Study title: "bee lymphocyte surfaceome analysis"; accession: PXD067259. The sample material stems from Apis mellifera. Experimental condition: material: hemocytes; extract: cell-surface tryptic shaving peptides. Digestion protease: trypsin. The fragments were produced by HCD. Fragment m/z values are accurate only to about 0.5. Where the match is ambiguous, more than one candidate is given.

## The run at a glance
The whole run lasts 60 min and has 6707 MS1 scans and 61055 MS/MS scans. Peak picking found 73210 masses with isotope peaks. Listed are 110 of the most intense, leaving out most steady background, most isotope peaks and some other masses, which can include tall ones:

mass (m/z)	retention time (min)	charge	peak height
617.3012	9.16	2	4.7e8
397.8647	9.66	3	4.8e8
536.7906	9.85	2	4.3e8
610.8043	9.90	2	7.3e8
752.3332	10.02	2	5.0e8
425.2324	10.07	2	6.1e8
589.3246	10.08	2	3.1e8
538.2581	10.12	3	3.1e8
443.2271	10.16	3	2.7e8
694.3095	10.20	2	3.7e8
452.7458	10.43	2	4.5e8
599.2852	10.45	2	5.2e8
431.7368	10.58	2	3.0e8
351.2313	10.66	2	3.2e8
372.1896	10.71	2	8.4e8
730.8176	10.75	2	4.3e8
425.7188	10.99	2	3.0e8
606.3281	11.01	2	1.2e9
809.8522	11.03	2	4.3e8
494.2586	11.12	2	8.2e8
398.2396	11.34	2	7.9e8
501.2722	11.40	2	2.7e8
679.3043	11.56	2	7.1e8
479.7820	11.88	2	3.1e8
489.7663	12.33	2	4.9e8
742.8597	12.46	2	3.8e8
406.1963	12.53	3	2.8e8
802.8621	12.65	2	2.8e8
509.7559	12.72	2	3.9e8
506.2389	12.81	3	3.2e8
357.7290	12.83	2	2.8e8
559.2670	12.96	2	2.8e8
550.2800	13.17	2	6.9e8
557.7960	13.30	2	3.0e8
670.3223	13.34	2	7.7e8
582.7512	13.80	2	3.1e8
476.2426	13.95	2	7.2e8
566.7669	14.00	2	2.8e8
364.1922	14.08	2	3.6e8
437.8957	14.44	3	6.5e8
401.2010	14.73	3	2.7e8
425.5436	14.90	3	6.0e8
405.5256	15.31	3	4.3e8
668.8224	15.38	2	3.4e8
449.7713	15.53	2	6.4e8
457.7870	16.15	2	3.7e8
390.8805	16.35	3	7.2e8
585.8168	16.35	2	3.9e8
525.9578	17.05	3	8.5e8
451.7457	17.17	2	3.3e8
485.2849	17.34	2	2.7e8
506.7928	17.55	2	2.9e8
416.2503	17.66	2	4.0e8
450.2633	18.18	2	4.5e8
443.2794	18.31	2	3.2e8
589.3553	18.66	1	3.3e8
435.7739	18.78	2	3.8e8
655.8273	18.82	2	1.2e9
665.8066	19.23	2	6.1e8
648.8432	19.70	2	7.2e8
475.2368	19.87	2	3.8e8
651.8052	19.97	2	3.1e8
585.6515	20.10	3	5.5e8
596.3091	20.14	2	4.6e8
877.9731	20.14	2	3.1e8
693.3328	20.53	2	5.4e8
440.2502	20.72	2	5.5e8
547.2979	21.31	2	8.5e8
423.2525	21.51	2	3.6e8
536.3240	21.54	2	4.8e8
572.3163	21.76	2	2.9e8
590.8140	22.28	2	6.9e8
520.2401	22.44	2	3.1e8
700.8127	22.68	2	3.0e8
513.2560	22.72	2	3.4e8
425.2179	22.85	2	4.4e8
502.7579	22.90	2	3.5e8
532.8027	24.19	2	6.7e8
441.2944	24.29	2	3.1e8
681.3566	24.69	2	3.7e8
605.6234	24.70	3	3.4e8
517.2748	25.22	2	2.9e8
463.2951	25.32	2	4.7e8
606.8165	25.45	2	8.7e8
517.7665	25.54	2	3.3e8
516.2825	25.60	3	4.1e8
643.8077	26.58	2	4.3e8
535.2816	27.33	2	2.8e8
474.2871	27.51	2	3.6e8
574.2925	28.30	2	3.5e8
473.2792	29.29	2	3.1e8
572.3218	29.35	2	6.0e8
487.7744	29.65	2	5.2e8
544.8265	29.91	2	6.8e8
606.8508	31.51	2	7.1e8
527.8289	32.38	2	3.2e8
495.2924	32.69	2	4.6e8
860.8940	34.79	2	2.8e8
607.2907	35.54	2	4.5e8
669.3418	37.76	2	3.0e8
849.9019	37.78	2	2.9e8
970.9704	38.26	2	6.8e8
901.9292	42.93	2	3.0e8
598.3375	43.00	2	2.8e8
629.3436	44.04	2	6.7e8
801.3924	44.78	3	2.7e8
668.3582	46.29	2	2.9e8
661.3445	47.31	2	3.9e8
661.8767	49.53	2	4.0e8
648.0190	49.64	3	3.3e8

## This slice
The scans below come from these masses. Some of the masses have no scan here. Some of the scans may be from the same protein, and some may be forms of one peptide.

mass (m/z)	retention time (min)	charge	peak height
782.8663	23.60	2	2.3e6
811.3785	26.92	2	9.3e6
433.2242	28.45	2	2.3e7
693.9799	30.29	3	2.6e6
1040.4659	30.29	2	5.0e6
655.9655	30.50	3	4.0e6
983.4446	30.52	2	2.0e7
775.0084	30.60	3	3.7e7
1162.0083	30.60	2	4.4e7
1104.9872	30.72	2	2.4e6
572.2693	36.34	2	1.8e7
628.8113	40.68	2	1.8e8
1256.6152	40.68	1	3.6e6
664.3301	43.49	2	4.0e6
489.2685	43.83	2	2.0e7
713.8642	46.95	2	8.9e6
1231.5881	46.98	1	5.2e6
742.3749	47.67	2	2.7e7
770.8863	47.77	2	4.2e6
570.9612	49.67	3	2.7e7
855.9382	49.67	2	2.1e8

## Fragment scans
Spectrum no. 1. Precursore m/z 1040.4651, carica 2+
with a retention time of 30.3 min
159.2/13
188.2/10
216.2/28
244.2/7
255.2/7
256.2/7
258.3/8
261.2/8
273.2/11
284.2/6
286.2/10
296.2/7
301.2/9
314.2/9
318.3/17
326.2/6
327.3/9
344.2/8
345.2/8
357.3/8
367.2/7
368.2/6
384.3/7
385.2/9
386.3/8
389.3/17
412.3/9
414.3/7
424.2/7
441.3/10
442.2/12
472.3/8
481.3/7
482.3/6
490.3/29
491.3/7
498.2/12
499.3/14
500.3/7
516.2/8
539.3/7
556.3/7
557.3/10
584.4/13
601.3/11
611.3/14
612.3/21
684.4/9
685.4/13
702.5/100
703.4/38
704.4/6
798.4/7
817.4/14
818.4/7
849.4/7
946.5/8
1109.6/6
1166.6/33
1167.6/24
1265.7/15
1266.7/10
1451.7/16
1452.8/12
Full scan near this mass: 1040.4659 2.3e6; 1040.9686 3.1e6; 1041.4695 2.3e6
Best match: NTGADGIWVGYEDPDTAGNK [0.99]
Ions assigned:
m/z 261.2: y2+
m/z 318.3: y3+
m/z 389.3: y4+
m/z 490.3: y5+
m/z 702.5: y7+
m/z 817.4: y8+
m/z 946.5: y9+
m/z 1109.6: y10+
m/z 1166.6: y11+
m/z 1265.7: y12+
m/z 1451.7: y13+
m/z 216.2: b2+
m/z 273.2: b3+
m/z 344.2: b4+
m/z 516.2: b6+
m/z 244.2: y2-NH3+
m/z 301.2: y3-NH3+
m/z 472.3: y5-H2O+
m/z 684.4: y7-H2O+
m/z 685.4: y7-NH3+
m/z 255.2: b3-H2O+
m/z 326.2: b4-H2O+
m/z 327.3: b4-NH3+
m/z 441.3: b5-H2O+
m/z 442.2: b5-NH3+
m/z 498.2: b6-H2O+
m/z 499.3: b6-NH3+
m/z 611.3: b7-H2O+
m/z 612.3: b7-NH3+
m/z 798.4: b8-NH3+
m/z 188.2: a2+
m/z 601.3: a7+
m/z 159.2: immonium W
m/z 491.3: y5+ 13C
m/z 703.4: y7+ 13C
m/z 818.4: y8+ 13C
m/z 1167.6: y11+ 13C
m/z 1266.7: y12+ 13C
m/z 1452.8: y13+ 13C

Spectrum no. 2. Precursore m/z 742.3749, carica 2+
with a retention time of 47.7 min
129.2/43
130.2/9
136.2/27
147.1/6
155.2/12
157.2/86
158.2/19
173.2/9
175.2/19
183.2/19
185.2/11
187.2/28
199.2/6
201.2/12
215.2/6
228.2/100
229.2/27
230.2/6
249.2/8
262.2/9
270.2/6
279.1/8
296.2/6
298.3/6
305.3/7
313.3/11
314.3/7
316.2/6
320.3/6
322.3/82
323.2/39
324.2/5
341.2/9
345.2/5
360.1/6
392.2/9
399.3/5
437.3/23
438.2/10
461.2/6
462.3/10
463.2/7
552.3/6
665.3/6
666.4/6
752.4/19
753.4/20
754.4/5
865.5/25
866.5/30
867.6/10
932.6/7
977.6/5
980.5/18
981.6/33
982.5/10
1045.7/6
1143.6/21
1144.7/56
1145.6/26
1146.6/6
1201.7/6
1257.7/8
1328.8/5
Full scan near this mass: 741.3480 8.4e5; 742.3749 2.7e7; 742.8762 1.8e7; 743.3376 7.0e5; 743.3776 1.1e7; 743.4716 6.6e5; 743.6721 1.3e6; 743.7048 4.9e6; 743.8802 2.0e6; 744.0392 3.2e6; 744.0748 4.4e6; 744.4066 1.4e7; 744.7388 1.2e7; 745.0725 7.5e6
Best match: GVAIYDLSLDDFR [0.99]
Ions assigned:
m/z 175.2: y1+
m/z 322.3: y2+
m/z 437.3: y3+
m/z 552.3: y4+
m/z 665.3: y5+
m/z 752.4: y6+
m/z 865.5: y7+
m/z 980.5: y8+
m/z 1143.6: y9+
m/z 228.2: b3+
m/z 341.2: b4+
m/z 932.6: b9+
m/z 305.3: y2-NH3+
m/z 1144.7: b11-H2O+
m/z 129.2: a2+
m/z 313.3: a4+
m/z 157.2: b2+ or y1-H2O+
m/z 136.2: immonium Y
m/z 1145.6: b11-H2O+ 13C

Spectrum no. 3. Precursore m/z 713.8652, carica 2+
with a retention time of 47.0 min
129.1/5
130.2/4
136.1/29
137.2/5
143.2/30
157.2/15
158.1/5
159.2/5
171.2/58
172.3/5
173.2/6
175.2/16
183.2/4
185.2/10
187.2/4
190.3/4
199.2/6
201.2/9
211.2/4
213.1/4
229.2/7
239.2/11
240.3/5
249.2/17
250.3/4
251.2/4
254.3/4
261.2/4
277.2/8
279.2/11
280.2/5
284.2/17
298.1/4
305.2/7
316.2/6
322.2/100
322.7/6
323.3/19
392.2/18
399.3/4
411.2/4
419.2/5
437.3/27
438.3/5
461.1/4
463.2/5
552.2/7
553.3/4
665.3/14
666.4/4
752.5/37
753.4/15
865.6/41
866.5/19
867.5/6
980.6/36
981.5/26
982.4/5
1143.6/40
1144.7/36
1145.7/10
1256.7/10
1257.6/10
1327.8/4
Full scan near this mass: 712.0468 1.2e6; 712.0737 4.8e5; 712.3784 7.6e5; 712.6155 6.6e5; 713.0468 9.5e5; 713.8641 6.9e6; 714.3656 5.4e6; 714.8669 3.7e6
Against scan 2, this peptide measures about 57.02 Da lighter. Recurring here: that scan's y2+, y3+, y4+, y5+, y6+, y7+, y8+ and y9+. Moved by the same mass: that scan's b3+ to 171.2 (b2+ here), b4+ to 284.2 (b3+ here).
Best match: VAIYDLSLDDFR [0.99]
Ions assigned:
m/z 175.2: y1+
m/z 322.2: y2+
m/z 437.3: y3+
m/z 552.2: y4+
m/z 665.3: y5+
m/z 752.5: y6+
m/z 865.6: y7+
m/z 980.6: y8+
m/z 1143.6: y9+
m/z 1256.7: y10+
m/z 1327.8: y11+
m/z 171.2: b2+
m/z 284.2: b3+
m/z 157.2: y1-H2O+
m/z 305.2: y2-NH3+
m/z 419.2: y3-H2O+
m/z 143.2: a2+
m/z 136.1: immonium Y
m/z 438.3: y3+ 13C
m/z 666.4: y5+ 13C
m/z 753.4: y6+ 13C
m/z 866.5: y7+ 13C
m/z 981.5: y8+ 13C
m/z 1144.7: y9+ 13C

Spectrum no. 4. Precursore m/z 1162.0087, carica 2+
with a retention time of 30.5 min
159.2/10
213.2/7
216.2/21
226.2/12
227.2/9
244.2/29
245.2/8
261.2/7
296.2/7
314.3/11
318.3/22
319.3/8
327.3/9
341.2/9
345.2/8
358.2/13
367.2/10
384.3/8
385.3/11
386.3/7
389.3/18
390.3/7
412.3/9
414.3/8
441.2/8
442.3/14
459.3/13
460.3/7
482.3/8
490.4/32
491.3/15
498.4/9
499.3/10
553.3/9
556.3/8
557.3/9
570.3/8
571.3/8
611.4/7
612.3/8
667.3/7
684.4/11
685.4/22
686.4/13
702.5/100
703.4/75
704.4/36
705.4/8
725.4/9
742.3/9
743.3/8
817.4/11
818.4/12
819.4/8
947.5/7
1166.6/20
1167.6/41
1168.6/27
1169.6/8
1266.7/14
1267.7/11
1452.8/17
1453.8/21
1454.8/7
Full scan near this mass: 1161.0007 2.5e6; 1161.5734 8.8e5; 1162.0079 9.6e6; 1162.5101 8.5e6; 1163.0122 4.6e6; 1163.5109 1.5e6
Compared with scan 1, the neutral mass is about 243.09 Da heavier. Shared peaks include that scan's y2+, y3+, y4+, y5+, y7+, y8+ and y11+. Shifted by that mass: scan 1's b2+ to 459.3 (b4+ here).
Best match: NENTGADGIWVGYEDPDTAGNK [0.90]
Ions assigned:
m/z 261.2: y2+
m/z 318.3: y3+
m/z 389.3: y4+
m/z 490.4: y5+
m/z 702.5: y7+
m/z 817.4: y8+
m/z 1166.6: y11+
m/z 244.2: b2+
m/z 358.2: b3+
m/z 459.3: b4+
m/z 226.2: b2-H2O+
m/z 341.2: b3-NH3+
m/z 441.2: b4-H2O+
m/z 442.3: b4-NH3+
m/z 498.4: b5-H2O+
m/z 499.3: b5-NH3+
m/z 570.3: b6-NH3+
m/z 742.3: b8-NH3+
m/z 216.2: a2+
m/z 684.4: b7-H2O+ or y7-H2O+
m/z 685.4: y7-NH3+ or b7-NH3+
m/z 159.2: immonium W

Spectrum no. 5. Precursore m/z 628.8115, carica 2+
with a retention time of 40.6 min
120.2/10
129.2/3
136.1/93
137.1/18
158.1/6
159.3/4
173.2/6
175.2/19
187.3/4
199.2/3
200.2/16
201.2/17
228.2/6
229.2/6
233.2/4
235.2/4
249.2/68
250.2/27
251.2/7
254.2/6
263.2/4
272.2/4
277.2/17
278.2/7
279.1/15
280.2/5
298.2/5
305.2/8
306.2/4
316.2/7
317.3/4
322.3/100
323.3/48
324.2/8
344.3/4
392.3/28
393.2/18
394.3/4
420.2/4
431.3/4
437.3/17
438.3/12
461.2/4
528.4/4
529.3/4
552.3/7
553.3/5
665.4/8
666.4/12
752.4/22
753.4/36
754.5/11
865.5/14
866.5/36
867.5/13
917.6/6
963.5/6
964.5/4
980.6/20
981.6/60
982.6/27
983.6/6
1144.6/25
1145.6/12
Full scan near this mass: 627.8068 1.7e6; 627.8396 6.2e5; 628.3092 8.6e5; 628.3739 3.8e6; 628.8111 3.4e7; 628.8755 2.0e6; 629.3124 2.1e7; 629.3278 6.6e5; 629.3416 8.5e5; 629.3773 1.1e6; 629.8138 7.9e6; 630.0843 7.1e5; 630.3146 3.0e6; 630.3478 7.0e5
Against scan 3, the neutral mass is about 170.11 Da lighter. Recurring here: that scan's y1+, y2+, y3+, y4+, y5+, y6+, y7+ and y8+.
Best match: IYDLSLDDFR [0.99]
Ions assigned:
m/z 175.2: y1+
m/z 322.3: y2+
m/z 437.3: y3+
m/z 552.3: y4+
m/z 665.4: y5+
m/z 752.4: y6+
m/z 865.5: y7+
m/z 980.6: y8+
m/z 277.2: b2+
m/z 392.3: b3+
m/z 158.1: y1-NH3+
m/z 305.2: y2-NH3+
m/z 420.2: y3-NH3+
m/z 963.5: y8-NH3+
m/z 917.6: b8-H2O+
m/z 249.2: a2+
m/z 120.2: immonium F
m/z 136.1: immonium Y
m/z 964.5: y8-NH3+ 13C

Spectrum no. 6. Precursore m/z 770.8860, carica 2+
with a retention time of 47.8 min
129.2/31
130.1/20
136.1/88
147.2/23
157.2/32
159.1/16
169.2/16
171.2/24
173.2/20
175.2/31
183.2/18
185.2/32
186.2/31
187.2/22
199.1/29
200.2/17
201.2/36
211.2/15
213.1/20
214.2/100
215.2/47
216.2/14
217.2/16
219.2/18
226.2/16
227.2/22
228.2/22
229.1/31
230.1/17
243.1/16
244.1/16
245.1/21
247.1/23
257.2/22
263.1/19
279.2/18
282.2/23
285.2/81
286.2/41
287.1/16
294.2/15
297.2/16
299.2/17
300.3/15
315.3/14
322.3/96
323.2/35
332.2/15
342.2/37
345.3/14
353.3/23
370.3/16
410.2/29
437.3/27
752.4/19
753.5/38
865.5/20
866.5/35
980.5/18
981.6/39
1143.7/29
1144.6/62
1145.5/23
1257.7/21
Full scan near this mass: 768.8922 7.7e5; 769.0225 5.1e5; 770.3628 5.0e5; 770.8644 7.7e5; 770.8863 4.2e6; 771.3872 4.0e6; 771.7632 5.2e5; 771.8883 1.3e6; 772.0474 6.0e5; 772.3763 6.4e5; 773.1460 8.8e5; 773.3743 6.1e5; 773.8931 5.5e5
Against scan 2, the neutral mass is about 57.02 Da heavier. Recurring here: scan 2's y1+, y2+, y3+, y6+, y7+, y8+ and y9+. Shifted by that mass: that scan's b3+ to 285.2 (b4+ here).
Best match: GGVAIYDLSLDDFR [0.99]
Ions assigned:
m/z 175.2: y1+
m/z 322.3: y2+
m/z 437.3: y3+
m/z 752.4: y6+
m/z 865.5: y7+
m/z 980.5: y8+
m/z 1143.7: y9+
m/z 214.2: b3+
m/z 285.2: b4+
m/z 157.2: y1-H2O+
m/z 257.2: a4+
m/z 370.3: a5+
m/z 136.1: immonium Y

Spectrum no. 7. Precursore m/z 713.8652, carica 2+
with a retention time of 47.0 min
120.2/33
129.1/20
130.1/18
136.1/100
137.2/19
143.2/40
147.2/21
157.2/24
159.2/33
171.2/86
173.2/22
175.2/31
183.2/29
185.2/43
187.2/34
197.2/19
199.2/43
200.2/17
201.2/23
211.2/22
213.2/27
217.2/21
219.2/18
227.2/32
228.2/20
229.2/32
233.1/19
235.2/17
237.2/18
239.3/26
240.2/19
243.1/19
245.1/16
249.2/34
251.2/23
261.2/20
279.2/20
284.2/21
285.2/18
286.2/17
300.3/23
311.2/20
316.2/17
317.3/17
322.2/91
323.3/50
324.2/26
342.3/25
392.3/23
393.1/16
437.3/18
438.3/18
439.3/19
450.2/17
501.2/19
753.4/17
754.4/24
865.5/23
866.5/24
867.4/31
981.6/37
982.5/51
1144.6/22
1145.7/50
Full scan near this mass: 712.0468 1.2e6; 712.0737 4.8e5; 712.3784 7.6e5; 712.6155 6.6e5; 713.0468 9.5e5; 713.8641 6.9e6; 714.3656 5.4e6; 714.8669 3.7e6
Same precursor as scan 3 and at about the same time. The peaks in common include that scan's b2+, b3+, y1+, y2+, y3+ and y7+.
Best match: VAIYDLSLDDFR [0.99]
Ions assigned:
m/z 175.2: y1+
m/z 322.2: y2+
m/z 437.3: y3+
m/z 865.5: y7+
m/z 171.2: b2+
m/z 284.2: b3+
m/z 157.2: y1-H2O+
m/z 143.2: a2+
m/z 120.2: immonium F
m/z 136.1: immonium Y

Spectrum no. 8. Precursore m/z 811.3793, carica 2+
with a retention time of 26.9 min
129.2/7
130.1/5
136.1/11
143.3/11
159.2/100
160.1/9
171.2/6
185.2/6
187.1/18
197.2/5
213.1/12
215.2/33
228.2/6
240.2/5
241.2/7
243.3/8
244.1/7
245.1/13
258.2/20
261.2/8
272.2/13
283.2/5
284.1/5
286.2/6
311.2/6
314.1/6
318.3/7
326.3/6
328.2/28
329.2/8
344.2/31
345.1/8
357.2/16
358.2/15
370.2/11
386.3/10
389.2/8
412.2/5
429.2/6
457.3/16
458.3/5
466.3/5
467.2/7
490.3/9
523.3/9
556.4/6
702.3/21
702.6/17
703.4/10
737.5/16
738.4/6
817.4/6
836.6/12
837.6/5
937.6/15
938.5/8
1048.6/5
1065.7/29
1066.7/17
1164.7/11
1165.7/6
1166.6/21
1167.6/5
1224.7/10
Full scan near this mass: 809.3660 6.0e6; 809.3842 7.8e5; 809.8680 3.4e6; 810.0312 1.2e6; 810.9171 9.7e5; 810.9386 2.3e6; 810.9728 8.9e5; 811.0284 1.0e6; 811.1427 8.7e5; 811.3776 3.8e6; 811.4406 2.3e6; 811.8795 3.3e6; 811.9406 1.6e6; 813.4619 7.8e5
Against scan 1, this peptide measures about 458.17 Da lighter. Recurring here: that scan's y2+, y3+, y4+, y5+, y7+, y8+ and y11+.
Best match: GIWVGYEDPDTAGNK [0.99]
Ions assigned:
m/z 261.2: y2+
m/z 318.3: y3+
m/z 389.2: y4+
m/z 490.3: y5+
m/z 702.3: y7+
m/z 817.4: y8+
m/z 1166.6: y11+
m/z 171.2: b2+
m/z 357.2: b3+
m/z 129.2: y1-H2O+
m/z 243.3: y2-H2O+
m/z 143.3: a2+
m/z 136.1: immonium Y
m/z 159.2: immonium W
m/z 1167.6: y11+ 13C

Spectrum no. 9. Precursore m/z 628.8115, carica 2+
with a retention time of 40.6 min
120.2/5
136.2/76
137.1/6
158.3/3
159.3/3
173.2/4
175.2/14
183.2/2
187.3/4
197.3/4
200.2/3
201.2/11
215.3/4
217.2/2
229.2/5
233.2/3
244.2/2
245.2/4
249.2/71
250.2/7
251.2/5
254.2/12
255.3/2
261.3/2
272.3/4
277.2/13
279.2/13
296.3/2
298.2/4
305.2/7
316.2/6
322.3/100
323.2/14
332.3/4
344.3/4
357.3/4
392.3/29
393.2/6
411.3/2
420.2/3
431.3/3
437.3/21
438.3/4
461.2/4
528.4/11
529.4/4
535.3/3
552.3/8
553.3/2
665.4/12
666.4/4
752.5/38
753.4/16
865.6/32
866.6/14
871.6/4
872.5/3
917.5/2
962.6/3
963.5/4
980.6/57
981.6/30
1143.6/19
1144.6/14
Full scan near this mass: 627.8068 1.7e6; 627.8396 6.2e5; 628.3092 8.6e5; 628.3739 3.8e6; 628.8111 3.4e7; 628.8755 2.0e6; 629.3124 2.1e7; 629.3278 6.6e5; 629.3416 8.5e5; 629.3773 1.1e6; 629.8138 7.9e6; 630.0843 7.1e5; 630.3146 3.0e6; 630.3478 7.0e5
The same precursor as scan 5 and at about the same time. The peaks in common include that scan's y1+, y2+, y3+, y4+, y5+, y6+, y7+ and y8+.
Best match: IYDLSLDDFR [0.99]
Ions assigned:
m/z 175.2: y1+
m/z 322.3: y2+
m/z 437.3: y3+
m/z 552.3: y4+
m/z 665.4: y5+
m/z 752.5: y6+
m/z 865.6: y7+
m/z 980.6: y8+
m/z 1143.6: y9+
m/z 277.2: b2+
m/z 392.3: b3+
m/z 158.3: y1-NH3+
m/z 305.2: y2-NH3+
m/z 420.2: y3-NH3+
m/z 535.3: y4-NH3+
m/z 962.6: y8-H2O+
m/z 963.5: y8-NH3+
m/z 917.5: b8-H2O+
m/z 249.2: a2+
m/z 120.2: immonium F
m/z 136.2: immonium Y
m/z 393.2: b3+ 13C
m/z 438.3: y3+ 13C
m/z 553.3: y4+ 13C
m/z 666.4: y5+ 13C
m/z 753.4: y6+ 13C
m/z 866.6: y7+ 13C
m/z 981.6: y8+ 13C
m/z 1144.6: y9+ 13C

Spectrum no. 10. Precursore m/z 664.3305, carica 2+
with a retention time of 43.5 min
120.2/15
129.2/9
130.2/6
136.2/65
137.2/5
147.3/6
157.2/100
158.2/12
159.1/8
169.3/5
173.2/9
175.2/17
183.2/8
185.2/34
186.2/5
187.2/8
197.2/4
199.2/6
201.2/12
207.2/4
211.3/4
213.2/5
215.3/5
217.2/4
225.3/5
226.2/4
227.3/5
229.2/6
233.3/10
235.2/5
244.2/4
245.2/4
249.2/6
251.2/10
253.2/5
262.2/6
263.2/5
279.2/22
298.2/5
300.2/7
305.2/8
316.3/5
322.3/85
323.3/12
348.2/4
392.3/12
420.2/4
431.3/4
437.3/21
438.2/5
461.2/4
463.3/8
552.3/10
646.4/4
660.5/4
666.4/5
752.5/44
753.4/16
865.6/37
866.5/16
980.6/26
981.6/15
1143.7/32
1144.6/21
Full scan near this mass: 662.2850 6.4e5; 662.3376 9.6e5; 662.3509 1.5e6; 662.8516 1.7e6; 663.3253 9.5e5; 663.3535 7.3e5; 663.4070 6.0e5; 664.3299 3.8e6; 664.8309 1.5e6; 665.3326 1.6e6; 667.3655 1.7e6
Against scan 5, this peptide measures about 71.04 Da heavier. Shared peaks include scan 5's y1+, y2+, y3+, y4+, y6+, y7+ and y8+. Shifted by that mass: that scan's b2+ to 348.2 (b3+ here), b3+ to 463.3 (b4+ here).
Best match: AIYDLSLDDFR [0.99]
Ions assigned:
m/z 175.2: y1+
m/z 322.3: y2+
m/z 437.3: y3+
m/z 552.3: y4+
m/z 752.5: y6+
m/z 865.6: y7+
m/z 980.6: y8+
m/z 1143.7: y9+
m/z 185.2: b2+
m/z 348.2: b3+
m/z 463.3: b4+
m/z 305.2: y2-NH3+
m/z 420.2: y3-NH3+
m/z 646.4: b6-NH3+
m/z 157.2: a2+
m/z 120.2: immonium F
m/z 136.2: immonium Y
m/z 438.2: y3+ 13C
m/z 753.4: y6+ 13C
m/z 866.5: y7+ 13C
m/z 981.6: y8+ 13C
m/z 1144.6: y9+ 13C

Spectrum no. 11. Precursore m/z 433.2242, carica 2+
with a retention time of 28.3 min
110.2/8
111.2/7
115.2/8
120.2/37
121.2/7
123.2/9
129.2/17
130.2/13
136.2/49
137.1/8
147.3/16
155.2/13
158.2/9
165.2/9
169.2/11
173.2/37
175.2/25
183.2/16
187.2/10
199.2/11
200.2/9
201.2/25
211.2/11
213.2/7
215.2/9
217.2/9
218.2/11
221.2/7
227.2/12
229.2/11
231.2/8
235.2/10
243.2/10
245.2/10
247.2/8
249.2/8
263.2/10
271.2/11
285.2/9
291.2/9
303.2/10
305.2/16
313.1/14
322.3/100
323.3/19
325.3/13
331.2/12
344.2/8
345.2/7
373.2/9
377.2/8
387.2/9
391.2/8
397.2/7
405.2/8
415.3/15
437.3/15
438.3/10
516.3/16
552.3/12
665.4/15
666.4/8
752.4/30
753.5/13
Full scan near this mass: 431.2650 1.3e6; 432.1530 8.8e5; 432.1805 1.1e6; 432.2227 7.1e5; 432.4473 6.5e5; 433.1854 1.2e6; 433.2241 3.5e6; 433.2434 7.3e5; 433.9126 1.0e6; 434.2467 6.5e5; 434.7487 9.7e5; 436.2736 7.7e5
Relative to scan 5, this peptide measures about 391.17 Da lighter. Recurring here: that scan's y1+, y2+, y3+, y4+, y5+ and y6+.
Best match: LSLDDFR [0.99]
Ions assigned:
m/z 175.2: y1+
m/z 322.3: y2+
m/z 437.3: y3+
m/z 552.3: y4+
m/z 665.4: y5+
m/z 752.4: y6+
m/z 201.2: b2+
m/z 158.2: y1-NH3+
m/z 305.2: y2-NH3+
m/z 183.2: b2-H2O+
m/z 173.2: a2+
m/z 120.2: immonium F
m/z 666.4: y5+ 13C
m/z 753.5: y6+ 13C

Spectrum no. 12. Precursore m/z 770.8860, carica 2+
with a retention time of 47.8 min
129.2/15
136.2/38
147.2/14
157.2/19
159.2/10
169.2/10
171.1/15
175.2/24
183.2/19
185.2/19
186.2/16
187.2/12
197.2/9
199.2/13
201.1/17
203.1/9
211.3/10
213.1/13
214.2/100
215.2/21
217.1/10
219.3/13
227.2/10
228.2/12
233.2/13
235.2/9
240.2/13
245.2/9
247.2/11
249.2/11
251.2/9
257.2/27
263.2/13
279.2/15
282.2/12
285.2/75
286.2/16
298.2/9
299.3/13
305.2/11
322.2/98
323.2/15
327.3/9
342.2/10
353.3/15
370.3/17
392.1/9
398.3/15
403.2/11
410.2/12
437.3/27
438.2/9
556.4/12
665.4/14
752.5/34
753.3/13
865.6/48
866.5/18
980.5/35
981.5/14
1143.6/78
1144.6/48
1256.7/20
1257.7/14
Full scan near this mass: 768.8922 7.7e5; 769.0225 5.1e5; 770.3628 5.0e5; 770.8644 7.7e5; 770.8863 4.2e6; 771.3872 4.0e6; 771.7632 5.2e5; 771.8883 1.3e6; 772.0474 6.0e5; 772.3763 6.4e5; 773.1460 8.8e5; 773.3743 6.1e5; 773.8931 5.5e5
Same precursor as scan 6 and at about the same time. Recurring here: that scan's b4+, y1+, y2+, y3+, y6+, y7+, y8+ and y9+.
Best match: GGVAIYDLSLDDFR [0.99]
Ions assigned:
m/z 175.2: y1+
m/z 322.2: y2+
m/z 437.3: y3+
m/z 665.4: y5+
m/z 752.5: y6+
m/z 865.6: y7+
m/z 980.5: y8+
m/z 1143.6: y9+
m/z 1256.7: y10+
m/z 214.2: b3+
m/z 285.2: b4+
m/z 398.3: b5+
m/z 157.2: y1-H2O+
m/z 305.2: y2-NH3+
m/z 257.2: a4+
m/z 370.3: a5+
m/z 136.2: immonium Y
m/z 438.2: y3+ 13C
m/z 753.3: y6+ 13C
m/z 866.5: y7+ 13C
m/z 981.5: y8+ 13C
m/z 1144.6: y9+ 13C
m/z 1257.7: y10+ 13C

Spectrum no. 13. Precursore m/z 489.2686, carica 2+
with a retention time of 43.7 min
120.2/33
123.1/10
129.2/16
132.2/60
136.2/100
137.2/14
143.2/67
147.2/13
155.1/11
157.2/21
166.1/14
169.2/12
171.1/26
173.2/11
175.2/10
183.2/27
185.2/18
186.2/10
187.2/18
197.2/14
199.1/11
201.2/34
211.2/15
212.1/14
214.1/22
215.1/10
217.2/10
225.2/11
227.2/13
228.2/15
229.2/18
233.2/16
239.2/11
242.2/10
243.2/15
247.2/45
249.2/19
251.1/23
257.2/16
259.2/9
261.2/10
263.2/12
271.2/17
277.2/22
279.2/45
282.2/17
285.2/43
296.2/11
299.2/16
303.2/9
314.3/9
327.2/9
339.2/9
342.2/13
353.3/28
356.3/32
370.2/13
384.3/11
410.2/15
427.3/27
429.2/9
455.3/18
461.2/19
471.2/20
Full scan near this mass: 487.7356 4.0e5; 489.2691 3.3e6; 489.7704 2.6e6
Best match: GLGGVAIYDL [0.99]
Ions assigned:
m/z 132.2: y1+
m/z 247.2: y2+
m/z 410.2: y3+
m/z 171.1: b2+
m/z 228.2: b3+
m/z 285.2: b4+
m/z 384.3: b5+
m/z 455.3: b6+
m/z 143.2: a2+
m/z 257.2: a4+
m/z 136.2: immonium Y

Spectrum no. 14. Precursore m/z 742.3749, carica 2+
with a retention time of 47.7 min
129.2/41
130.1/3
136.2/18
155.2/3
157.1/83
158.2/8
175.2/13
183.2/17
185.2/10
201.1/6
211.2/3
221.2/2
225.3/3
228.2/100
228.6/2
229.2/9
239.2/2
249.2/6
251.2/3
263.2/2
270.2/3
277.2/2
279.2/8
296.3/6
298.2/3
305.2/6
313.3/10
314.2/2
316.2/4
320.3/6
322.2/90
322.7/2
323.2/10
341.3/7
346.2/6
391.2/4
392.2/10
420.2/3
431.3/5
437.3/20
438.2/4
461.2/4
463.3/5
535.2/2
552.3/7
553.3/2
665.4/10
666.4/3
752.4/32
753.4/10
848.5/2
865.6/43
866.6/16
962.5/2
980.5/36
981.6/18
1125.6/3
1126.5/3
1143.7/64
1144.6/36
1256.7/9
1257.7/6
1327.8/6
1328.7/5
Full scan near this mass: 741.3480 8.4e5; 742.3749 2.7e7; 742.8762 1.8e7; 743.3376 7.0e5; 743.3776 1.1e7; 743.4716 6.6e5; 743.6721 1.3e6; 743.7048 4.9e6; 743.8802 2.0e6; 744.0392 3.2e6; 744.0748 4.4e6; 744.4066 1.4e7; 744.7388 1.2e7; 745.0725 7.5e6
Same precursor as scan 2 and at about the same time. Recurring here: that scan's y2+, y3+, y4+, y5+, y6+, y7+, y8+ and y9+.
Best match: GVAIYDLSLDDFR [0.99]
Ions assigned:
m/z 175.2: y1+
m/z 322.2: y2+
m/z 437.3: y3+
m/z 552.3: y4+
m/z 665.4: y5+
m/z 752.4: y6+
m/z 865.6: y7+
m/z 980.5: y8+
m/z 1143.7: y9+
m/z 1256.7: y10+
m/z 1327.8: y11+
m/z 157.1: b2+
m/z 228.2: b3+
m/z 341.3: b4+
m/z 305.2: y2-NH3+
m/z 420.2: y3-NH3+
m/z 535.2: y4-NH3+
m/z 848.5: y7-NH3+
m/z 962.5: y8-H2O+
m/z 1125.6: y9-H2O+
m/z 211.2: b3-NH3+
m/z 129.2: a2+
m/z 313.3: a4+
m/z 136.2: immonium Y
m/z 438.2: y3+ 13C
m/z 553.3: y4+ 13C
m/z 666.4: y5+ 13C
m/z 753.4: y6+ 13C
m/z 866.6: y7+ 13C
m/z 981.6: y8+ 13C
m/z 1144.6: y9+ 13C
m/z 1257.7: y10+ 13C
m/z 1328.7: y11+ 13C

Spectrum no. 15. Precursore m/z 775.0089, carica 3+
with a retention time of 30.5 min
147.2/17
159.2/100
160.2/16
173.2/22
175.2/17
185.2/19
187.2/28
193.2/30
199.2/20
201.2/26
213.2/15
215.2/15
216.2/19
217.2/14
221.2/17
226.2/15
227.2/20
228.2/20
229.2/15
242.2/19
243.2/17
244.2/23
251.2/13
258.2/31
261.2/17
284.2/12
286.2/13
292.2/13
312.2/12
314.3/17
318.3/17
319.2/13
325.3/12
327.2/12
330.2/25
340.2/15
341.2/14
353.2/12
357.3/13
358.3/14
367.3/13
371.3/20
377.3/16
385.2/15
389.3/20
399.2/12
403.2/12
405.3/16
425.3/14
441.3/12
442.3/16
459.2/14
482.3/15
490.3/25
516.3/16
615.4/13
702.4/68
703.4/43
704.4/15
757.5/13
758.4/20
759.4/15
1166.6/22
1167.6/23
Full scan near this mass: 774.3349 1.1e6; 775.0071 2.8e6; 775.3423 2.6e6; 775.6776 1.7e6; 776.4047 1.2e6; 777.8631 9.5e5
Same neutral mass as scan 4, in a different charge state and at about the same time. Recurring here: scan 4's b3+, b4+, y2+, y3+, y4+, y5+, y7+ and y11+.
Best match: NENTGADGIWVGYEDPDTAGNK [0.99]
Ions assigned:
m/z 147.2: y1+
m/z 261.2: y2+
m/z 318.3: y3+
m/z 389.3: y4+
m/z 490.3: y5+
m/z 702.4: y7+
m/z 1166.6: y11+
m/z 244.2: b2+
m/z 358.3: b3+
m/z 459.2: b4+
m/z 516.3: b5+
m/z 371.3: y4-H2O+
m/z 226.2: b2-H2O+
m/z 340.2: b3-H2O+
m/z 441.3: b4-H2O+
m/z 216.2: a2+
m/z 330.2: a3+
m/z 159.2: immonium W

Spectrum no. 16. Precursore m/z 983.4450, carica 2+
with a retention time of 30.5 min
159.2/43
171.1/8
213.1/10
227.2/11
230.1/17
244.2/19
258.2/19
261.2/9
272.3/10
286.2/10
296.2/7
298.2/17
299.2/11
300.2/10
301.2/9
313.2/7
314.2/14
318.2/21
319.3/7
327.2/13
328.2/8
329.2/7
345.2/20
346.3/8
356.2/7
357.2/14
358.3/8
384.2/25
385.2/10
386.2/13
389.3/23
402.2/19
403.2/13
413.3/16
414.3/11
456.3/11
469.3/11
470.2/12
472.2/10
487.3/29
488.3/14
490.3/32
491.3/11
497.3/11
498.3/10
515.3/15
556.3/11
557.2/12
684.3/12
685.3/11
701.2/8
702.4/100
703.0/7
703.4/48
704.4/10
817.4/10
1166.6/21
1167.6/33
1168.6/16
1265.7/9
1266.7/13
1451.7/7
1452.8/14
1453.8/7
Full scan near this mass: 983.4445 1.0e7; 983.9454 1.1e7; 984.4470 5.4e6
Relative to scan 1, the neutral mass is about 114.04 Da lighter. The peaks in common include scan 1's y3+, y4+, y5+, y7+, y8+, y11+, y12+ and y13+. Shifted by that mass: that scan's b4+ to 230.1 (b3+ here), b6+ to 402.2 (b5+ here).
Best match: TGADGIWVGYEDPDTAGNK [0.99]
Ions assigned:
m/z 261.2: y2+
m/z 318.2: y3+
m/z 389.3: y4+
m/z 490.3: y5+
m/z 702.4: y7+
m/z 817.4: y8+
m/z 1166.6: y11+
m/z 1265.7: y12+
m/z 1451.7: y13+
m/z 230.1: b3+
m/z 345.2: b4+
m/z 402.2: b5+
m/z 515.3: b6+
m/z 701.2: b7+
m/z 244.2: y2-NH3+
m/z 472.2: y5-H2O+
m/z 327.2: b4-H2O+
m/z 384.2: b5-H2O+
m/z 497.3: b6-H2O+
m/z 487.3: a6+
m/z 684.3: y7-H2O+ or b7-NH3+
m/z 159.2: immonium W
m/z 491.3: y5+ 13C

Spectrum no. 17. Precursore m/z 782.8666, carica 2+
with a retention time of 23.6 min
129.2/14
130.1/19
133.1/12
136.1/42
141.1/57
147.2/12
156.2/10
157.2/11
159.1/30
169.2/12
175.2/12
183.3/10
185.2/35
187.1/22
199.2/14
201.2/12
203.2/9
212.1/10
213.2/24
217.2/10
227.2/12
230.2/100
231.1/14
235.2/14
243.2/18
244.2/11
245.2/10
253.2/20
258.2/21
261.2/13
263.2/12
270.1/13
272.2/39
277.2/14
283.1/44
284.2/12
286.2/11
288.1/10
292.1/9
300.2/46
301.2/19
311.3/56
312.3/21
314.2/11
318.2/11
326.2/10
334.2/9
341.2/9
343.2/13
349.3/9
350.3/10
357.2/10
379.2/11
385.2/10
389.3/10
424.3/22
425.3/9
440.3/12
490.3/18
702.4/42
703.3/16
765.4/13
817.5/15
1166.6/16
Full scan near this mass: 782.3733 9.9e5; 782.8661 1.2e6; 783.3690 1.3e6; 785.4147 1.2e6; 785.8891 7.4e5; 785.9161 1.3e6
Against scan 8, the neutral mass is about 57.03 Da lighter. Shared peaks include that scan's y2+, y3+, y4+, y5+, y7+, y8+ and y11+. Shifted by that mass: scan 8's b3+ to 300.2 (b2+ here).
Best match: IWVGYEDPDTAGNK [0.99]
Ions assigned:
m/z 147.2: y1+
m/z 261.2: y2+
m/z 318.2: y3+
m/z 389.3: y4+
m/z 490.3: y5+
m/z 702.4: y7+
m/z 817.5: y8+
m/z 1166.6: y11+
m/z 300.2: b2+
m/z 129.2: y1-H2O+
m/z 130.1: y1-NH3+
m/z 243.2: y2-H2O+
m/z 272.2: a2+
m/z 136.1: immonium Y
m/z 159.1: immonium W
m/z 703.3: y7+ 13C

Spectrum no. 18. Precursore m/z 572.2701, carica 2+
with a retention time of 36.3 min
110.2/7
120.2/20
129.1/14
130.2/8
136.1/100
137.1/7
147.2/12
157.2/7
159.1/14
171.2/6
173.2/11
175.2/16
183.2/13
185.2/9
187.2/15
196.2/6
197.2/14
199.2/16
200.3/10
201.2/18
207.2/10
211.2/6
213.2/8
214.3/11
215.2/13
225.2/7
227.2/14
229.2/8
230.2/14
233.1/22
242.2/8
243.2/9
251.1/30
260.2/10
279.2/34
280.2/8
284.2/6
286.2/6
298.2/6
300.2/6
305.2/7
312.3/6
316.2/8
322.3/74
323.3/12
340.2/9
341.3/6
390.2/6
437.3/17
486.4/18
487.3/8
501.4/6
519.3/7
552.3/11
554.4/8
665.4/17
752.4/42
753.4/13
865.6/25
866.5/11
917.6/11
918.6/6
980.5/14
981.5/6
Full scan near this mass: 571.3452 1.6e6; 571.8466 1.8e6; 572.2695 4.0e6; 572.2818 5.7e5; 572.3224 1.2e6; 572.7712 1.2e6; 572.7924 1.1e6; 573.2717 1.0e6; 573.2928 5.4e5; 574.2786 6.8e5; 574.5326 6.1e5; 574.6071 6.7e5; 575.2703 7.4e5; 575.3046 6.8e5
Relative to scan 5, this peptide measures about 113.08 Da lighter. Recurring here: scan 5's y1+, y2+, y3+, y4+, y5+, y6+, y7+ and y8+. Shifted by that mass: that scan's b3+ to 279.2 (b2+ here).
Best match: YDLSLDDFR [0.99]
Ions assigned:
m/z 175.2: y1+
m/z 322.3: y2+
m/z 437.3: y3+
m/z 552.3: y4+
m/z 665.4: y5+
m/z 752.4: y6+
m/z 865.6: y7+
m/z 980.5: y8+
m/z 279.2: b2+
m/z 157.2: y1-H2O+
m/z 305.2: y2-NH3+
m/z 251.1: a2+
m/z 120.2: immonium F
m/z 753.4: y6+ 13C
m/z 866.5: y7+ 13C
m/z 981.5: y8+ 13C

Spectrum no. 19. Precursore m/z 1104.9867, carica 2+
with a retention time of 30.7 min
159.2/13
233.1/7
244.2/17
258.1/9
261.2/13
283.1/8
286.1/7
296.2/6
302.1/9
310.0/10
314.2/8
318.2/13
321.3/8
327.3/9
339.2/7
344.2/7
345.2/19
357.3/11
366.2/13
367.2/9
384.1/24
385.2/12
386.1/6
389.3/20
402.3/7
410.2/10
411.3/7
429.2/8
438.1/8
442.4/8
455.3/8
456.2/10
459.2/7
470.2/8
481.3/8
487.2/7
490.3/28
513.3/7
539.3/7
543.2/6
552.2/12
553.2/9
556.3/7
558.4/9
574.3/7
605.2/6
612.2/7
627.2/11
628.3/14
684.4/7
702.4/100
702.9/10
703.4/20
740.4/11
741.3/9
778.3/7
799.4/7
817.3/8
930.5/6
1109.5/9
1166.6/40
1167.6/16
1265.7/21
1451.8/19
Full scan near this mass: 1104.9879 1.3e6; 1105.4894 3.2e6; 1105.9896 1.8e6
Relative to scan 4, the neutral mass is about 114.04 Da lighter. The peaks in common include that scan's y2+, y3+, y4+, y5+, y7+, y8+ and y11+. Moved by the same mass: that scan's b3+ to 244.2 (b2+ here), b4+ to 345.2 (b3+ here).
Best match: ENTGADGIWVGYEDPDTAGNK [0.99]
Ions assigned:
m/z 261.2: y2+
m/z 318.2: y3+
m/z 389.3: y4+
m/z 490.3: y5+
m/z 605.2: y6+
m/z 702.4: y7+
m/z 817.3: y8+
m/z 1109.5: y10+
m/z 1166.6: y11+
m/z 1265.7: y12+
m/z 1451.8: y13+
m/z 244.2: b2+
m/z 345.2: b3+
m/z 402.3: b4+
m/z 684.4: y7-H2O+
m/z 799.4: y8-H2O+
m/z 327.3: b3-H2O+
m/z 384.1: b4-H2O+
m/z 455.3: b5-H2O+
m/z 456.2: b5-NH3+
m/z 627.2: b7-H2O+
m/z 628.3: b7-NH3+
m/z 740.4: b8-H2O+
m/z 159.2: immonium W
m/z 1167.6: y11+ 13C

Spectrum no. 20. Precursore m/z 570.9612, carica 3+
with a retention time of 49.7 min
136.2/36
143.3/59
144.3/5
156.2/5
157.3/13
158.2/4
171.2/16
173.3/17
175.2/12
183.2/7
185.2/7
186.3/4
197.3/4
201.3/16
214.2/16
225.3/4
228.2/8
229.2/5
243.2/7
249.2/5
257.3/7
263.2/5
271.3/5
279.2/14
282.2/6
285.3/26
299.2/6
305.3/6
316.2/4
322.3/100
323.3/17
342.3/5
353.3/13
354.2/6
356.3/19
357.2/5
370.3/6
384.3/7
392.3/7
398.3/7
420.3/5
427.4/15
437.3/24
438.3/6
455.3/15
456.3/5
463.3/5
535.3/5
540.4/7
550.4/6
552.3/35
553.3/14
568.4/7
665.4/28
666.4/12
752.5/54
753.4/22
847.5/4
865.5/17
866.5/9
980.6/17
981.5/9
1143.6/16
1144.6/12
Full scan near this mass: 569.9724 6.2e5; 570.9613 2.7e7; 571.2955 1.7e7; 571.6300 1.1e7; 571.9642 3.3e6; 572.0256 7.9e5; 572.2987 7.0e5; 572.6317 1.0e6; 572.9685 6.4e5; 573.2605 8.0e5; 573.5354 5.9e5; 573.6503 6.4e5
Against scan 6, the neutral mass is about 170.10 Da heavier. The peaks in common include scan 6's y1+, y2+, y3+, y6+, y7+, y8+ and y9+. Shifted by that mass: that scan's b3+ to 384.3 (b5+ here), b4+ to 455.3 (b6+ here).
Best match: GLGGVAIYDLSLDDFR [0.99]
Ions assigned:
m/z 175.2: y1+
m/z 322.3: y2+
m/z 437.3: y3+
m/z 552.3: y4+
m/z 665.4: y5+
m/z 752.5: y6+
m/z 865.5: y7+
m/z 980.6: y8+
m/z 1143.6: y9+
m/z 171.2: b2+
m/z 228.2: b3+
m/z 285.3: b4+
m/z 384.3: b5+
m/z 455.3: b6+
m/z 568.4: b7+
m/z 157.3: y1-H2O+
m/z 305.3: y2-NH3+
m/z 420.3: y3-NH3+
m/z 535.3: y4-NH3+
m/z 847.5: y7-H2O+
m/z 550.4: b7-H2O+
m/z 143.3: a2+
m/z 257.3: a4+
m/z 356.3: a5+
m/z 427.4: a6+
m/z 136.2: immonium Y
m/z 438.3: y3+ 13C
m/z 456.3: b6+ 13C
m/z 553.3: y4+ 13C
m/z 666.4: y5+ 13C
m/z 753.4: y6+ 13C
m/z 866.5: y7+ 13C
m/z 981.5: y8+ 13C
m/z 1144.6: y9+ 13C

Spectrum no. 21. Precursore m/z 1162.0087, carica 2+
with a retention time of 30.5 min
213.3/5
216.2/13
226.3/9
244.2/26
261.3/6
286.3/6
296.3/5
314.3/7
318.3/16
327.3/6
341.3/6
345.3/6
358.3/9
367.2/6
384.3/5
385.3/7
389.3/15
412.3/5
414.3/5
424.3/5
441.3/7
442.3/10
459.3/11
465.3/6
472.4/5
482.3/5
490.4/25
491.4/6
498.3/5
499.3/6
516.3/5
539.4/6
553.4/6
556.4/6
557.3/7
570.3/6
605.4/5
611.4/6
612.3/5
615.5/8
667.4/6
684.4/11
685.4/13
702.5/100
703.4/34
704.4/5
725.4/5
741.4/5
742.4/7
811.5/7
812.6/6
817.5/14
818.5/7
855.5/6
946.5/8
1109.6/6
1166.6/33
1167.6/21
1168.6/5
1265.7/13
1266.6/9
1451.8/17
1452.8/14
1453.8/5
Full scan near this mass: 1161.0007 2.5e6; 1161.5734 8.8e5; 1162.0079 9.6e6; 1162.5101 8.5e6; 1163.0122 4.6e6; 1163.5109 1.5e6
The same precursor as scan 4 and at about the same time. The peaks in common include scan 4's b4+, y2+, y3+, y4+, y5+, y7+, y8+ and y11+.
Best match: NENTGADGIWVGYEDPDTAGNK [0.99]
Ions assigned:
m/z 261.3: y2+
m/z 318.3: y3+
m/z 389.3: y4+
m/z 490.4: y5+
m/z 605.4: y6+
m/z 702.5: y7+
m/z 817.5: y8+
m/z 946.5: y9+
m/z 1109.6: y10+
m/z 1166.6: y11+
m/z 1265.7: y12+
m/z 1451.8: y13+
m/z 811.5: y15++
m/z 244.2: b2+
m/z 358.3: b3+
m/z 459.3: b4+
m/z 516.3: b5+
m/z 472.4: y5-H2O+
m/z 226.3: b2-H2O+
m/z 341.3: b3-NH3+
m/z 441.3: b4-H2O+
m/z 442.3: b4-NH3+
m/z 498.3: b5-H2O+
m/z 499.3: b5-NH3+
m/z 570.3: b6-NH3+
m/z 685.4: b7-NH3+
m/z 741.4: b8-H2O+
m/z 742.4: b8-NH3+
m/z 855.5: b9-NH3+
m/z 216.2: a2+
m/z 684.4: y7-H2O+ or b7-H2O+
m/z 491.4: y5+ 13C
m/z 703.4: y7+ 13C
m/z 818.5: y8+ 13C
m/z 1167.6: y11+ 13C
m/z 1266.6: y12+ 13C
m/z 1452.8: y13+ 13C

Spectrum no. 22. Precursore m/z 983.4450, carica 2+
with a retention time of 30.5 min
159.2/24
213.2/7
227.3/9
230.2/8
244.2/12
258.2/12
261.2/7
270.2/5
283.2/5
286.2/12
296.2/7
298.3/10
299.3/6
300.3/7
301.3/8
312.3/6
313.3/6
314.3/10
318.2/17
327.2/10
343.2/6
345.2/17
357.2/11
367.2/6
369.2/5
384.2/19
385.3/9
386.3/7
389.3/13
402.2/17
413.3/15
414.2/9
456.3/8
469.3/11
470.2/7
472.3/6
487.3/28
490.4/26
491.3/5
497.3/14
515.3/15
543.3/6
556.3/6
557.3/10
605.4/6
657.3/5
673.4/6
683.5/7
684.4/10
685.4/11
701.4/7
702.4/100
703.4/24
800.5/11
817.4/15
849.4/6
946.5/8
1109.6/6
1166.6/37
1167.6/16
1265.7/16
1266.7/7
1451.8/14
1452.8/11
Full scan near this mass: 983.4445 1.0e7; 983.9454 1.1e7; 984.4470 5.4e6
The same precursor as scan 16 and at about the same time. Shared peaks include scan 16's y3+, y4+, y5+, y7+, y8+, y11+, y12+ and y13+.
Best match: TGADGIWVGYEDPDTAGNK [0.99]
Ions assigned:
m/z 261.2: y2+
m/z 318.2: y3+
m/z 389.3: y4+
m/z 490.4: y5+
m/z 605.4: y6+
m/z 702.4: y7+
m/z 817.4: y8+
m/z 946.5: y9+
m/z 1109.6: y10+
m/z 1166.6: y11+
m/z 1265.7: y12+
m/z 1451.8: y13+
m/z 230.2: b3+
m/z 345.2: b4+
m/z 402.2: b5+
m/z 515.3: b6+
m/z 701.4: b7+
m/z 800.5: b8+
m/z 244.2: y2-NH3+
m/z 300.3: y3-H2O+
m/z 301.3: y3-NH3+
m/z 472.3: y5-H2O+
m/z 685.4: y7-NH3+
m/z 213.2: b3-NH3+
m/z 327.2: b4-H2O+
m/z 384.2: b5-H2O+
m/z 497.3: b6-H2O+
m/z 683.5: b7-H2O+
m/z 487.3: a6+
m/z 673.4: a7+
m/z 684.4: y7-H2O+ or b7-NH3+
m/z 491.3: y5+ 13C
m/z 703.4: y7+ 13C
m/z 1167.6: y11+ 13C
m/z 1266.7: y12+ 13C
m/z 1452.8: y13+ 13C

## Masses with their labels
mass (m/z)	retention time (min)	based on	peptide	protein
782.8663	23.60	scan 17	IWVGYEDPDTAGNK	Chitinase-like protein EN03 isoform X1 (A0A7M7IRR6)
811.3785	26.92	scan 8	GIWVGYEDPDTAGNK	Chitinase-like protein EN03 isoform X1 (A0A7M7IRR6)
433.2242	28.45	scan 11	LSLDDFR	Chitinase-like protein EN03 isoform X1 (A0A7M7IRR6)
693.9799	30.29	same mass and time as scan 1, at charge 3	NTGADGIWVGYEDPDTAGNK	Chitinase-like protein EN03 isoform X1 (A0A7M7IRR6)
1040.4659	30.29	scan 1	NTGADGIWVGYEDPDTAGNK	Chitinase-like protein EN03 isoform X1 (A0A7M7IRR6)
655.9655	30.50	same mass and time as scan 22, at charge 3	TGADGIWVGYEDPDTAGNK	Chitinase-like protein EN03 isoform X1 (A0A7M7IRR6)
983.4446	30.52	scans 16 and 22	TGADGIWVGYEDPDTAGNK	Chitinase-like protein EN03 isoform X1 (A0A7M7IRR6)
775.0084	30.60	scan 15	NENTGADGIWVGYEDPDTAGNK	Chitinase-like protein EN03 isoform X1 (A0A7M7IRR6)
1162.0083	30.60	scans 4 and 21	NENTGADGIWVGYEDPDTAGNK	Chitinase-like protein EN03 isoform X1 (A0A7M7IRR6)
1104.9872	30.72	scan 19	ENTGADGIWVGYEDPDTAGNK	Chitinase-like protein EN03 isoform X1 (A0A7M7IRR6)
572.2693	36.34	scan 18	YDLSLDDFR	Chitinase-like protein EN03 isoform X1 (A0A7M7IRR6)
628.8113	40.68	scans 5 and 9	IYDLSLDDFR	Chitinase-like protein EN03 isoform X1 (A0A7M7IRR6)
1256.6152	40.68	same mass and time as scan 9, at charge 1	IYDLSLDDFR	Chitinase-like protein EN03 isoform X1 (A0A7M7IRR6)
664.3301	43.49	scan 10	AIYDLSLDDFR	Chitinase-like protein EN03 isoform X1 (A0A7M7IRR6)
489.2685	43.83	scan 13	GLGGVAIYDL	Chitinase-like protein EN03 isoform X1 (A0A7M7IRR6)
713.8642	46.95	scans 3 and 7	VAIYDLSLDDFR	Chitinase-like protein EN03 isoform X1 (A0A7M7IRR6)
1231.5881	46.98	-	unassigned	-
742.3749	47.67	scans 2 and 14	GVAIYDLSLDDFR	Chitinase-like protein EN03 isoform X1 (A0A7M7IRR6)
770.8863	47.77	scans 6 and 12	GGVAIYDLSLDDFR	Chitinase-like protein EN03 isoform X1 (A0A7M7IRR6)
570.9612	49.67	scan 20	GLGGVAIYDLSLDDFR	Chitinase-like protein EN03 isoform X1 (A0A7M7IRR6)
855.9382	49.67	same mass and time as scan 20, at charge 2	GLGGVAIYDLSLDDFR	Chitinase-like protein EN03 isoform X1 (A0A7M7IRR6)

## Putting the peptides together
- Scans 1, 2, 3, 4, 5, 6, 7, 8, 9, 10, 11, 12, 13, 14, 15, 16, 17, 18, 19, 20, 21 and 22: 15 peptides of Chitinase-like protein EN03 isoform X1 (LOC413324, A0A7M7IRR6). These scans cover residues 382-403 and 411-426 of its 444 residues.